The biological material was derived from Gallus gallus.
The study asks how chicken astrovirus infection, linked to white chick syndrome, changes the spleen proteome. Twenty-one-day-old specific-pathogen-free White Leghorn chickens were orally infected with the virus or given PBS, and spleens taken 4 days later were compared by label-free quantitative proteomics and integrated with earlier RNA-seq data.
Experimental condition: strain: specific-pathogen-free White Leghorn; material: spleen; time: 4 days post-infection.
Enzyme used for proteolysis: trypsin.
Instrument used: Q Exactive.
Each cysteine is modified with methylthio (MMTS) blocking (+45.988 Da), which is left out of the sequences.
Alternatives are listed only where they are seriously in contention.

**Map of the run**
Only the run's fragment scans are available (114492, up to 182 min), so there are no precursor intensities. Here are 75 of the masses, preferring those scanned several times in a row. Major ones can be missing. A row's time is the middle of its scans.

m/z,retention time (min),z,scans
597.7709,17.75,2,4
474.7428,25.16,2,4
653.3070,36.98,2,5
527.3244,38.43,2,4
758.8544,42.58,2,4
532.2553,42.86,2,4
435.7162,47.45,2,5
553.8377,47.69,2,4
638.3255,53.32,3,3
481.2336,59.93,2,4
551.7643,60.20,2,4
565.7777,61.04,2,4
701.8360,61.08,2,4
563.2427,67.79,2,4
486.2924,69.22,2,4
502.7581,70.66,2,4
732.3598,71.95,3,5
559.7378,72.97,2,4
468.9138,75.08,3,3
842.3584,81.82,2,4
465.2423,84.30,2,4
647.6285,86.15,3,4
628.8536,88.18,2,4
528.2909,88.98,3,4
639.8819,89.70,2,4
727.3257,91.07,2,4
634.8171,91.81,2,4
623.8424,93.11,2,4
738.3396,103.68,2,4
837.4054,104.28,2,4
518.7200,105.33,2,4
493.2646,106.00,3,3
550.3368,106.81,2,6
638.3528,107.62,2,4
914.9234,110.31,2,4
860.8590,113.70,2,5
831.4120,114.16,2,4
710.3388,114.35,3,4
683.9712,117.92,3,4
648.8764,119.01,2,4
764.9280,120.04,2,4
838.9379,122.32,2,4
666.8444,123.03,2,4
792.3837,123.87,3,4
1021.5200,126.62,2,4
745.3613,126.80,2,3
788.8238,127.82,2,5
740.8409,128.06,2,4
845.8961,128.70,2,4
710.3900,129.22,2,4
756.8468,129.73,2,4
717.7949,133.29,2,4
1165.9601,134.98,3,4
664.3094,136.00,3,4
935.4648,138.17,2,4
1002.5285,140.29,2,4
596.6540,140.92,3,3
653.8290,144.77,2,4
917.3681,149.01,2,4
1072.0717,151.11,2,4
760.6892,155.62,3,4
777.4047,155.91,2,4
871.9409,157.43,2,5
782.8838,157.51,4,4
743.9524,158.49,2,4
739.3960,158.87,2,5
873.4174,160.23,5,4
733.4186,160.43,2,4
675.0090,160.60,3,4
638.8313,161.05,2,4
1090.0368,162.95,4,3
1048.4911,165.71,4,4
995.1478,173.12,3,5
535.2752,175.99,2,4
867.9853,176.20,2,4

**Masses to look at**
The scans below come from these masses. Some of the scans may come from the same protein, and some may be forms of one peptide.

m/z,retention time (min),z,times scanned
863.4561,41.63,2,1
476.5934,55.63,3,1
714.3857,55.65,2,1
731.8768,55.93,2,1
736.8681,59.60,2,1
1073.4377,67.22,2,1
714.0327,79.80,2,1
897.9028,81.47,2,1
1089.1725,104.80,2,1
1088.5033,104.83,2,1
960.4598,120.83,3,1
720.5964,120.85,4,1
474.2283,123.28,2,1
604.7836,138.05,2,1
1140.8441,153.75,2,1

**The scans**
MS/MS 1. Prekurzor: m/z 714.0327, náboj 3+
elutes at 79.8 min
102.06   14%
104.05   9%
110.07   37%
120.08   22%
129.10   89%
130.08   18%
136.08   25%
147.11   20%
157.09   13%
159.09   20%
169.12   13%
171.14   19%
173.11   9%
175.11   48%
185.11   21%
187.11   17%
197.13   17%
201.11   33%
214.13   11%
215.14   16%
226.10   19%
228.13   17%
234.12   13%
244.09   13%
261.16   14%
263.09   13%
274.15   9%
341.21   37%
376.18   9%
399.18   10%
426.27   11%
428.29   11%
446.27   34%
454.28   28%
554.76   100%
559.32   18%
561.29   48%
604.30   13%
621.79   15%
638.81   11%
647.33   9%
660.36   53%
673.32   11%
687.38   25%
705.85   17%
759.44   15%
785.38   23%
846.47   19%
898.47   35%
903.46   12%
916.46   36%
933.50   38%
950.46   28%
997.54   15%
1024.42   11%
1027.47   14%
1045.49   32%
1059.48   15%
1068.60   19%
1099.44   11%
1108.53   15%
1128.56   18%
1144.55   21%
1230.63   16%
Marked peaks:
ion	m/z
imm. H	110.07
imm. F	120.08
a2	234.12
b3	399.18
y4	446.27
b10²⁺	554.76
y5	561.29
b11²⁺	604.30
b12-H2O²⁺	638.81
y6	660.36
y7	759.44
y8	846.47
y9-NH3	916.46
y9	933.50
b10	1108.53
Plausible peptides:
- NFHLVHSSADVSSVVN[+0.9840]GTLR | 0.90
From: Multifunctional fusion protein (ALDH4A1, A0A1D5PXI1)

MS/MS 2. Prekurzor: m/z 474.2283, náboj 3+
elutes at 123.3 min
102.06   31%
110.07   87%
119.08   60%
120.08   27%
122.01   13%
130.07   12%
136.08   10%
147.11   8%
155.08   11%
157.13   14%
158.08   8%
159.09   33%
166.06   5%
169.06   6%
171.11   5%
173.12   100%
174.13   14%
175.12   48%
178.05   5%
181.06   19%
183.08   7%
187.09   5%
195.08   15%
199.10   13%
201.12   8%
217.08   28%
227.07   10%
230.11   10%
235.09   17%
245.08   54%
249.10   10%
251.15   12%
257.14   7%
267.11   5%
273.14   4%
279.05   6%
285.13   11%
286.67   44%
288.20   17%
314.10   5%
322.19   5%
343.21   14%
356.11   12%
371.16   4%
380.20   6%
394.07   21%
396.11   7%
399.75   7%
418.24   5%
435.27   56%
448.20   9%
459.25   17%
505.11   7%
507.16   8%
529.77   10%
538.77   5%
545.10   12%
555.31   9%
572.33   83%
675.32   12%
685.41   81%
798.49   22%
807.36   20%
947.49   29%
Marked peaks:
ion	m/z
imm. E	102.06
imm. H	110.07
imm. F	120.08
y1	175.12
DE-CO internal	217.08
DE-H2O internal	227.07
b2	230.11
DE internal	245.08
LH internal	251.15
HF-CO internal	257.14
EC internal	279.05
HF internal	285.13
y4²⁺	286.67
y2	288.20
y5²⁺	343.21
DEC internal	394.07
y6²⁺	399.75
y3-NH3	418.24
y3	435.27
DECI internal	507.16
y8-H2O²⁺	529.77
y8²⁺	538.77
y4-NH3	555.31
y4	572.33
y5	685.41
y6	798.49
y7	947.49
Plausible peptides:
- TQDECILHFLR | 0.99
From: SWI/SNF related BAF chromatin remodeling complex subunit C2 (SMARCC2, A0A8V1A2V3)

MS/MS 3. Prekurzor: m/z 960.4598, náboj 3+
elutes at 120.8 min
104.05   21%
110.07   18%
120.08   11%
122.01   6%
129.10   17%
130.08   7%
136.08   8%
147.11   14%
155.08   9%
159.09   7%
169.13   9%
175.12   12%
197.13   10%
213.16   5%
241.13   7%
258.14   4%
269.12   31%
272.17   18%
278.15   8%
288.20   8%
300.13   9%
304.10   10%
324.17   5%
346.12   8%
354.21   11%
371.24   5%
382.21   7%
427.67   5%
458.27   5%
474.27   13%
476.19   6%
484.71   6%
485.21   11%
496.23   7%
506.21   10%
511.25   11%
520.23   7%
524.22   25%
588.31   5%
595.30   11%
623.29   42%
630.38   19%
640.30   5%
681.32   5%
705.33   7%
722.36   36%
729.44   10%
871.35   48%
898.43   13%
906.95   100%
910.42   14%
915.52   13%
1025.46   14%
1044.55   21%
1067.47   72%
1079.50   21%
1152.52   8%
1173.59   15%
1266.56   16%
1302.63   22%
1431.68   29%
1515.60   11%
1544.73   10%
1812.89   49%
Marked peaks:
ion	m/z
imm. M	104.05
imm. H	110.07
y1-H2O	129.10
y1	147.11
PG internal	155.08
imm. W	159.09
PV-CO internal	169.13
PV internal	197.13
PGN internal	269.12
y2	278.15
b3	300.13
SHV internal	324.17
VCP internal	346.12
PGNL internal	382.21
b8-NH3²⁺	427.67
y7²⁺	458.27
y4	474.27
b9-NH3²⁺	476.19
b9²⁺	484.71
a5	496.23
b5-H2O	506.21
PGNLE internal	511.25
b5	524.22
b6	623.29
y5	630.38
b7-NH3	705.33
b7	722.36
y6	729.44
b8	871.35
y15-NH3²⁺	898.43
y15²⁺	906.95
y7	915.52
y8	1044.55
b10	1067.47
y18²⁺	1079.50
y9	1173.59
y10	1302.63
y11	1431.68
y15	1812.89
Plausible peptides:
- NNASHVVCPVPGNLEEEEWVRPVMK | 0.99
From: SWI/SNF related BAF chromatin remodeling complex subunit C2 (SMARCC2, A0A8V1A2V3)

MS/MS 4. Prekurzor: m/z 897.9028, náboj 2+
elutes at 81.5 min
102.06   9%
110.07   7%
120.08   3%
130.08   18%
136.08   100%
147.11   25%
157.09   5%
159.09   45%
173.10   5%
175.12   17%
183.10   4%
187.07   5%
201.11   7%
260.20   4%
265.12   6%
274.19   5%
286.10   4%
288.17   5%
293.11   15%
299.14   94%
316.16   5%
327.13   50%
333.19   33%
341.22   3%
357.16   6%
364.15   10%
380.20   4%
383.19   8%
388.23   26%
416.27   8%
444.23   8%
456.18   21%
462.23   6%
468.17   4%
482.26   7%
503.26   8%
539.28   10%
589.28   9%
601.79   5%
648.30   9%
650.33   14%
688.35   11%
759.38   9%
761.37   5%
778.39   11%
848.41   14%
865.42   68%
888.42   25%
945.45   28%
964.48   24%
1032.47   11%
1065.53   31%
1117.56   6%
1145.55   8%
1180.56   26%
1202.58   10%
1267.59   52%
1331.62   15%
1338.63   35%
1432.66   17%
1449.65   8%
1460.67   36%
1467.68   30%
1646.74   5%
Marked peaks:
ion	m/z
imm. E	102.06
imm. Y	136.08
y1	175.12
YE-CO internal	265.12
y2	274.19
YE internal	293.11
a2	299.14
b2	327.13
YEA internal	364.15
y3	388.23
VSQF internal	462.23
y4	503.26
y5	650.33
y6-NH3	761.37
y6	778.39
y7	865.42
y8	964.48
y9	1065.53
y10	1180.56
y11	1267.59
y12	1338.63
y13-H2O	1449.65
y13	1467.68
Plausible peptides:
- YYEASDTVSQFDNVR isolated at M+1 | 0.99
From: SWI/SNF related BAF chromatin remodeling complex subunit C2 (SMARCC2, A0A8V1A2V3)

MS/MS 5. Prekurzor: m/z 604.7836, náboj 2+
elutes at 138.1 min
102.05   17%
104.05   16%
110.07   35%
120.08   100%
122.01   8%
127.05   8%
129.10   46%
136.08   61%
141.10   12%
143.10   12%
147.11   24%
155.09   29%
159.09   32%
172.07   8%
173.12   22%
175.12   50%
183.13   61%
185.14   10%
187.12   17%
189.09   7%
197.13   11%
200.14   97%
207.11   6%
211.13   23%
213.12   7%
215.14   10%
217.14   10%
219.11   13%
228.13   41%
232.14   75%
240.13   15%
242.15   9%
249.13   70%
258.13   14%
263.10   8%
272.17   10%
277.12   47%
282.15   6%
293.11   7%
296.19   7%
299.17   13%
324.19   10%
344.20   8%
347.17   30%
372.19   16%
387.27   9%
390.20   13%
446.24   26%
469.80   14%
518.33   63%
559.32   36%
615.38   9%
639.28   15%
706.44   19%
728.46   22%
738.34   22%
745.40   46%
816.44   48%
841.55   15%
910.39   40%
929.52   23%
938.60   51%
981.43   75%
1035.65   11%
Marked peaks:
ion	m/z
imm. M	104.05
y1	175.12
a2	200.14
b2	228.13
LAG internal	242.15
b3-NH3	282.15
b3	299.17
y5	639.28
y6	738.34
y8	910.39
y9	981.43
Plausible peptides:
- NLAGDVCAIMR | 0.99
From: SWI/SNF related BAF chromatin remodeling complex subunit C2 (SMARCC2, A0A8V1A2V3)

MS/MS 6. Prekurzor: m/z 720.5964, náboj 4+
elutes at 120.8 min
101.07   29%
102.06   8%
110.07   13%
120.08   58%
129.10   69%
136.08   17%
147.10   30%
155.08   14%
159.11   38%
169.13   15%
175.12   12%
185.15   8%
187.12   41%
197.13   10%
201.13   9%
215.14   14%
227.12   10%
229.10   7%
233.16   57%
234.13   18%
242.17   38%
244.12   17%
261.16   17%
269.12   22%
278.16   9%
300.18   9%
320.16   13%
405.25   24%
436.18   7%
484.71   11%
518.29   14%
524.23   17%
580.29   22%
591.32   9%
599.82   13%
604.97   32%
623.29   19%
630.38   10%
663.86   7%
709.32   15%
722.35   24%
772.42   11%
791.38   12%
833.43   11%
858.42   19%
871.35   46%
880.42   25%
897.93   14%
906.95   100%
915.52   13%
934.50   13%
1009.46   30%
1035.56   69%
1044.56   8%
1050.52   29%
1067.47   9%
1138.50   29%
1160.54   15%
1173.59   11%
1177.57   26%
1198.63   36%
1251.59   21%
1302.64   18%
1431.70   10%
Same neutral mass as scan 3, at another charge and at about the same time. The peaks in common include scan 3's y2, y5, y7, y8, y9, y10, y11 and y15²⁺.
Marked peaks:
ion	m/z
imm. E	102.06
imm. H	110.07
y1-H2O	129.10
PGN internal	269.12
y2	278.16
b8²⁺	436.18
b9²⁺	484.71
b5	524.23
y15³⁺	604.97
b6	623.29
y5	630.38
b7	722.35
y14²⁺	858.42
b8	871.35
y15-H2O²⁺	897.93
y15²⁺	906.95
y7	915.52
y8	1044.56
b10	1067.47
y9	1173.59
y10	1302.64
y11	1431.70
Plausible peptides:
- NNASHVVCPVPGNLEEEEWVRPVMK | 0.99
From: SWI/SNF related BAF chromatin remodeling complex subunit C2 (SMARCC2, A0A8V1A2V3)

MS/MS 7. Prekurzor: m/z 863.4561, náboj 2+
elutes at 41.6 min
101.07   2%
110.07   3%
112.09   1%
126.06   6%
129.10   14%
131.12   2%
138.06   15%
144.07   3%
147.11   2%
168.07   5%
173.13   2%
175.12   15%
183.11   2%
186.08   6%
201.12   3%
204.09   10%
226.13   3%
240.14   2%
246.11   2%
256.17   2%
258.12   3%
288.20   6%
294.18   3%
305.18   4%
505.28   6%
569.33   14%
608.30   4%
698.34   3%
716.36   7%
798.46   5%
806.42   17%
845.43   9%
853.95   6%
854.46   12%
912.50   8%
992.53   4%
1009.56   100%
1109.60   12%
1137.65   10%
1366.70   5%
Marked peaks:
ion	m/z
imm. H	110.07
imm. R-NH3	112.09
a2	173.13
y1	175.12
b2-H2O	183.11
b2	201.12
b3-H2O	240.14
SGT internal	246.11
y2	288.20
y9²⁺	505.28
y10²⁺	569.33
b7-H2O	698.34
b7	716.36
y6	798.46
y15²⁺	806.42
p-H2O²⁺	853.95
p-NH3²⁺	854.46
y8	912.50
y9-NH3	992.53
y9	1009.56
y10	1137.65
y12	1366.70
Plausible peptides:
- ISGTNDKPGGPHYILR isolated at M+1 | 0.99
From: Multifunctional fusion protein (ALDH4A1, A0A1D5PXI1)

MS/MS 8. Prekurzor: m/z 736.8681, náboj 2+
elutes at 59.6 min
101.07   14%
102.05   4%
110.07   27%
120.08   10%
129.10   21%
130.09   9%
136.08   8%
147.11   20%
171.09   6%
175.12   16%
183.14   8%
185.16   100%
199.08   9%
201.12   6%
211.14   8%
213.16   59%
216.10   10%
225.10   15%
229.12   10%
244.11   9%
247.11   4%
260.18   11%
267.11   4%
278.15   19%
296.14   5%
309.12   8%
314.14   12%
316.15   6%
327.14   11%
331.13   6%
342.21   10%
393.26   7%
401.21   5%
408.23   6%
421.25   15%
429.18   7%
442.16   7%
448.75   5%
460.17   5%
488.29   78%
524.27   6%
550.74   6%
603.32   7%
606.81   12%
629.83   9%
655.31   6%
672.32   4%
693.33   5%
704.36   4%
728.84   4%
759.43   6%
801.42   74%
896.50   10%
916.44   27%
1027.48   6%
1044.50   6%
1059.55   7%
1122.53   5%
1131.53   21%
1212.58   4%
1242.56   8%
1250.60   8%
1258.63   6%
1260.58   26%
Marked peaks:
ion	m/z
imm. Q	101.07
y1-NH3	130.09
y1	147.11
a2	185.16
VE-CO internal	201.12
PI internal	211.14
b2	213.16
SQ internal	216.10
VE internal	229.12
y2	278.15
DPT internal	314.14
SQD internal	331.13
b3	342.21
y7²⁺	401.21
ESQD internal	460.17
y4	488.29
PTDPI internal	524.27
y5	603.32
PTDPIM internal	655.31
b6	672.32
y6	704.36
y7	801.42
y8	916.44
y9-NH3	1027.48
y9	1044.50
y10	1131.53
y11-H2O	1242.56
y11	1260.58
Plausible peptides:
- IVESQDPTDPIMK | 0.99
From: Multifunctional fusion protein (ALDH4A1, A0A1D5PXI1)

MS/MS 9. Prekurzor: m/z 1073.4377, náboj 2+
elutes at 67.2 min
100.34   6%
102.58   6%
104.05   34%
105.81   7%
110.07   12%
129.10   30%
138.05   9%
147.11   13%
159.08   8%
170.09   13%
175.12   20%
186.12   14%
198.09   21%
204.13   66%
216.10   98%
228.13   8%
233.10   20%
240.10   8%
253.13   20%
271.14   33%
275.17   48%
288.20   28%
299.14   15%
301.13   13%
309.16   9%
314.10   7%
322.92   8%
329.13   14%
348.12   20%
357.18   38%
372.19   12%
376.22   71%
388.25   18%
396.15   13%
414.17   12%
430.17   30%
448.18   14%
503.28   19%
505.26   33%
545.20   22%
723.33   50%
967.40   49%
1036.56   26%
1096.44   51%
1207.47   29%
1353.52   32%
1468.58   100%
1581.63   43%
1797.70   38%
Marked peaks:
ion	m/z
imm. M	104.05
y1-H2O	129.10
y1	147.11
GT internal	159.08
y2-H2O	186.12
b3-H2O	198.09
y2	204.13
b3	216.10
TM internal	233.10
y3	275.17
b4-H2O	329.13
MTD internal	348.12
y4	376.22
b5-H2O	430.17
b5	448.18
y5	505.26
b6-H2O	545.20
y7	723.33
y9	967.40
y10	1096.44
y11-NH3	1207.47
y12	1353.52
y13	1468.58
y14	1581.63
y16	1797.70
Plausible peptides:
- GGTMTDLDEQEDESMETAGK isolated at M+2 | 0.99
From: SWI/SNF related BAF chromatin remodeling complex subunit C2 (SMARCC2, A0A8V1A2V3)

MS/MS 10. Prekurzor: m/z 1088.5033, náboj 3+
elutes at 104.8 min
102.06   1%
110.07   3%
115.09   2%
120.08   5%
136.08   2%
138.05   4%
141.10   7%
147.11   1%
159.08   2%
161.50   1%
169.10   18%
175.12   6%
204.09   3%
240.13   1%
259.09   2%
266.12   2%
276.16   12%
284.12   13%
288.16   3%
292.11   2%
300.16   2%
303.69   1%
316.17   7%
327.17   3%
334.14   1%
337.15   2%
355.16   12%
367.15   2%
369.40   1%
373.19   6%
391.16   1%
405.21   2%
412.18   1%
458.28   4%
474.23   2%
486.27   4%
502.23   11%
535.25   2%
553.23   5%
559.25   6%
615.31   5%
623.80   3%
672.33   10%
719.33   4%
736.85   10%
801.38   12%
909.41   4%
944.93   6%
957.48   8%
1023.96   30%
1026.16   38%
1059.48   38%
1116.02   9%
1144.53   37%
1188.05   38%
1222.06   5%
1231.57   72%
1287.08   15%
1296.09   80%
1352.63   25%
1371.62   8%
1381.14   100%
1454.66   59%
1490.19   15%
Marked peaks:
ion	m/z
imm. E	102.06
imm. F	120.08
PA-CO internal	141.10
a2	159.08
PA internal	169.10
y1	175.12
EE internal	259.09
b3-H2O	266.12
b3	284.12
GLE internal	300.16
PAF internal	316.17
a4	327.17
b4-H2O	337.15
b4	355.16
PAFG internal	373.19
y3	405.21
a5	474.23
PAFGL internal	486.27
b5	502.23
b6	559.25
PAFGLE internal	615.31
y11²⁺	623.80
b7	672.33
y7	719.33
y13²⁺	736.85
b8	801.38
y16²⁺	909.41
y17²⁺	944.93
y19²⁺	1023.96
y30³⁺	1026.16
y20²⁺	1059.48
y21²⁺	1116.02
y22²⁺	1144.53
y23²⁺	1188.05
y24²⁺	1231.57
y25-H2O²⁺	1287.08
y25²⁺	1296.09
y26²⁺	1352.63
y27²⁺	1381.14
y29²⁺	1490.19
Plausible peptides:
- ADPAFGLESSGIAGTASEEPERIEEGGAEETR isolated at M+1 | 0.98
From: SWI/SNF related BAF chromatin remodeling complex subunit C2 (SMARCC2, A0A8V1A2V3)

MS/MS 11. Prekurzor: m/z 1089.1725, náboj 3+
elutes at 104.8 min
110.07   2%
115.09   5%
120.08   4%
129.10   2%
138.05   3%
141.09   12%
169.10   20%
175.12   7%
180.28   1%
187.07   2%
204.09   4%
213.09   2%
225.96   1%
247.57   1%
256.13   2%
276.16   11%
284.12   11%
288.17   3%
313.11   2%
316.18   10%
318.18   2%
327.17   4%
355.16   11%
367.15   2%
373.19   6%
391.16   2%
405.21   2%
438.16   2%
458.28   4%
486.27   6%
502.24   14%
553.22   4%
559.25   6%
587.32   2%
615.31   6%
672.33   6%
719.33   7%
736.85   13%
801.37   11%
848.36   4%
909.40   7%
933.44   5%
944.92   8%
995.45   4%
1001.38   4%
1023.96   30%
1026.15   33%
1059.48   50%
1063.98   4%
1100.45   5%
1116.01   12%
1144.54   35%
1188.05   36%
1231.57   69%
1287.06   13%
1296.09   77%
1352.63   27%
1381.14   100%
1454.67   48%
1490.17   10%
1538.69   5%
Marked peaks:
ion	m/z
imm. F	120.08
PA internal	169.10
y1	175.12
b2	187.07
DP internal	213.09
a3	256.13
b3	284.12
FGL internal	318.18
a4	327.17
b4	355.16
PAFG internal	373.19
y3	405.21
PAFGL internal	486.27
b5	502.24
b6	559.25
PAFGLE internal	615.31
b7	672.33
y7	719.33
y13²⁺	736.85
b8	801.37
y8	848.36
y16²⁺	909.40
y17²⁺	944.92
y18²⁺	995.45
y19²⁺	1023.96
y30³⁺	1026.15
y20²⁺	1059.48
y21²⁺	1116.01
y22²⁺	1144.54
y23²⁺	1188.05
y24²⁺	1231.57
y25-H2O²⁺	1287.06
y25²⁺	1296.09
y26²⁺	1352.63
y27²⁺	1381.14
y28²⁺	1454.67
y29²⁺	1490.17
Plausible peptides:
- ADPAFGLESSGIAGTASEEPERIEEGGAEETR isolated at M+3 | 0.99
From: SWI/SNF related BAF chromatin remodeling complex subunit C2 (SMARCC2, A0A8V1A2V3)

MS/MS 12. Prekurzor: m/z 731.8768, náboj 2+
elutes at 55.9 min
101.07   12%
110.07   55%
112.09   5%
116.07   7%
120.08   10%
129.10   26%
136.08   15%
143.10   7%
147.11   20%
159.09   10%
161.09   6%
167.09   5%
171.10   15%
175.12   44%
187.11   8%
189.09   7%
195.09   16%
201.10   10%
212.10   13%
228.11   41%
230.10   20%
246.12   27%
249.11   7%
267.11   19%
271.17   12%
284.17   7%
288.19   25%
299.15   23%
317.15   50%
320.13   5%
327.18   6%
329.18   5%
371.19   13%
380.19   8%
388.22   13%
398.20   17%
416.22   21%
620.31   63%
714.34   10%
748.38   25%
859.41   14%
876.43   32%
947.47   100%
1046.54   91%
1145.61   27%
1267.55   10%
Marked peaks:
ion	m/z
imm. Q	101.07
imm. R-NH3	112.09
imm. F	120.08
a2	161.09
y1	175.12
b2	189.09
b4	317.15
TGAV internal	329.18
a5	388.22
b5-H2O	398.20
b5	416.22
y6	620.31
y7	748.38
y8-NH3	859.41
y8	876.43
y9	947.47
y10	1046.54
y11	1145.61
Plausible peptides:
- STGAVVAQQPFGGSR isolated at M+1 | 0.99
From: Multifunctional fusion protein (ALDH4A1, A0A1D5PXI1)

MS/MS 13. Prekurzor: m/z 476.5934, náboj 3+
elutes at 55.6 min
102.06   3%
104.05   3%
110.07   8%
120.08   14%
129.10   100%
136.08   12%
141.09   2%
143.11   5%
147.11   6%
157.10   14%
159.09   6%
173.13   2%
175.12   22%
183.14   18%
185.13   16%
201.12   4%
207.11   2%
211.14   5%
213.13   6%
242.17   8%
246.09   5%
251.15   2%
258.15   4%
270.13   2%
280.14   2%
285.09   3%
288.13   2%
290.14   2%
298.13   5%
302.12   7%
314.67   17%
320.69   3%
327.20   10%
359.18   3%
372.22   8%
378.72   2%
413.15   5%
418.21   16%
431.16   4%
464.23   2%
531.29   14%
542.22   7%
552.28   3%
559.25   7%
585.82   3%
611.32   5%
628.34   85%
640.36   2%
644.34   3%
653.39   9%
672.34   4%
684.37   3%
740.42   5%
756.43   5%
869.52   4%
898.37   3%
Marked peaks:
ion	m/z
imm. W	159.09
y1	175.12
b2	258.15
y2	290.14
y5²⁺	314.67
y6²⁺	378.72
EWD-H2O internal	413.15
y3	418.21
EWD internal	431.16
y4	531.29
b4-NH3	542.22
b4	559.25
y9²⁺	585.82
y5-NH3	611.32
y5	628.34
a5	644.34
b5	672.34
y6	756.43
y7	869.52
Plausible peptides:
- KEWDLKPIQDR | 0.99
From: Multifunctional fusion protein (ALDH4A1, A0A1D5PXI1)

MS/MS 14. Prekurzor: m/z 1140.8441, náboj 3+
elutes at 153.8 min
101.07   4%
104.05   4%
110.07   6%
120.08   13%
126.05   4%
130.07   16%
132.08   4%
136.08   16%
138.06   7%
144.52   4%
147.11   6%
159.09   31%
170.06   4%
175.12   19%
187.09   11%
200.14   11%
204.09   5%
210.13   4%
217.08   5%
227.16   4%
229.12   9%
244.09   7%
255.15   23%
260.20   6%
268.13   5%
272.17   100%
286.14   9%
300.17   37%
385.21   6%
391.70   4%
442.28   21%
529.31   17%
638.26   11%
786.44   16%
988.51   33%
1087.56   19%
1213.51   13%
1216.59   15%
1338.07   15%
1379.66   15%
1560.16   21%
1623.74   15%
Marked peaks:
ion	m/z
imm. M	104.05
imm. F	120.08
imm. Y	136.08
imm. W	159.09
y1	175.12
DT internal	217.08
LD internal	229.12
a2	272.17
b2	300.17
y7-NH3²⁺	385.21
y4	442.28
y5	529.31
y7	786.44
y9	988.51
y10	1087.56
y11	1216.59
y22²⁺	1338.07
y12	1379.66
y26²⁺	1560.16
y14	1623.74
Plausible peptides:
- WILDTDTFNEWMNEEDYEVSDEKSPVAR isolated at M+2 | 0.90
From: SWI/SNF related BAF chromatin remodeling complex subunit C2 (SMARCC2, A0A8V1A2V3)

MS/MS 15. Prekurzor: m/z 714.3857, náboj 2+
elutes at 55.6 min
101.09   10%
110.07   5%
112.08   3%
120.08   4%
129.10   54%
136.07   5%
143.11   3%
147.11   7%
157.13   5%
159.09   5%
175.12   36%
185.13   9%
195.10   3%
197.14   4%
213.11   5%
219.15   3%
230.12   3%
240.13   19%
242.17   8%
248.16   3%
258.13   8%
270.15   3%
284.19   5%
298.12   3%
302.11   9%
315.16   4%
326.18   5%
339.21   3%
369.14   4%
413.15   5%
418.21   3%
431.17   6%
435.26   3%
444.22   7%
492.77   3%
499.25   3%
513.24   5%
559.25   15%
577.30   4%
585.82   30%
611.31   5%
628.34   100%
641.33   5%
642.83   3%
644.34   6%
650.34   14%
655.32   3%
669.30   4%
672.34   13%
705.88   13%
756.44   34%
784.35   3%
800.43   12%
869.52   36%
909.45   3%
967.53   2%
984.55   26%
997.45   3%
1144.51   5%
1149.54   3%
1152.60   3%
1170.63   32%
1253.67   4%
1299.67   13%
The same neutral mass as scan 13, at another charge and at about the same time. Recurring here: that scan's b4, b5, y1, y3, y5, y6, y7 and y9²⁺.
Marked peaks:
ion	m/z
y1	175.12
b2-H2O	240.13
WD internal	302.11
y3	418.21
y7²⁺	435.26
b3	444.22
y8²⁺	492.77
b4	559.25
y9-NH3²⁺	577.30
y9²⁺	585.82
y5-NH3	611.31
y5	628.34
y10-H2O²⁺	641.33
a5	644.34
y10²⁺	650.34
b5	672.34
p-NH3²⁺	705.88
y6	756.44
b6	800.43
y7	869.52
y8	984.55
y9	1170.63
y10	1299.67
Plausible peptides:
- KEWDLKPIQDR | 0.99
From: Multifunctional fusion protein (ALDH4A1, A0A1D5PXI1)

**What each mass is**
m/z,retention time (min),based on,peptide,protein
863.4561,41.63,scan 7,ISGTNDKPGGPHYILR isolated at M+1,ALDH4A1
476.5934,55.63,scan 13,KEWDLKPIQDR,ALDH4A1
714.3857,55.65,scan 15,KEWDLKPIQDR,ALDH4A1
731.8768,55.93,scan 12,STGAVVAQQPFGGSR isolated at M+1,ALDH4A1
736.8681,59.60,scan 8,IVESQDPTDPIMK,ALDH4A1
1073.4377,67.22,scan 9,GGTMTDLDEQEDESMETAGK isolated at M+2,SMARCC2
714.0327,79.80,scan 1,NFHLVHSSADVSSVVN[+0.9840]GTLR,ALDH4A1
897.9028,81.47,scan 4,YYEASDTVSQFDNVR isolated at M+1,SMARCC2
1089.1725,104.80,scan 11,ADPAFGLESSGIAGTASEEPERIEEGGAEETR isolated at M+3,SMARCC2
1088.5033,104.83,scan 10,ADPAFGLESSGIAGTASEEPERIEEGGAEETR isolated at M+1,SMARCC2
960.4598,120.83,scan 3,NNASHVVCPVPGNLEEEEWVRPVMK,SMARCC2
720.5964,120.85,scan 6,NNASHVVCPVPGNLEEEEWVRPVMK,SMARCC2
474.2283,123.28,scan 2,TQDECILHFLR,SMARCC2
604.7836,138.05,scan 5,NLAGDVCAIMR,SMARCC2
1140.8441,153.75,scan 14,WILDTDTFNEWMNEEDYEVSDEKSPVAR isolated at M+2,SMARCC2

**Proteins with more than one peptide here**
- Scans 1, 7, 8, 12, 13 and 15: 5 peptides of Multifunctional fusion protein (ALDH4A1, A0A1D5PXI1). These scans cover residues 102-112, 307-326, 421-433 and 498-528 of its 551 residues.
- Scans 2, 3, 4, 5, 6, 9, 10, 11 and 14: 7 peptides of SWI/SNF related BAF chromatin remodeling complex subunit C2 (SMARCC2, A0A8V1A2V3). These scans cover residues 14-28, 172-196, 241-268, 374-393, 489-499, 663-673 and 761-792 of its 1220 residues.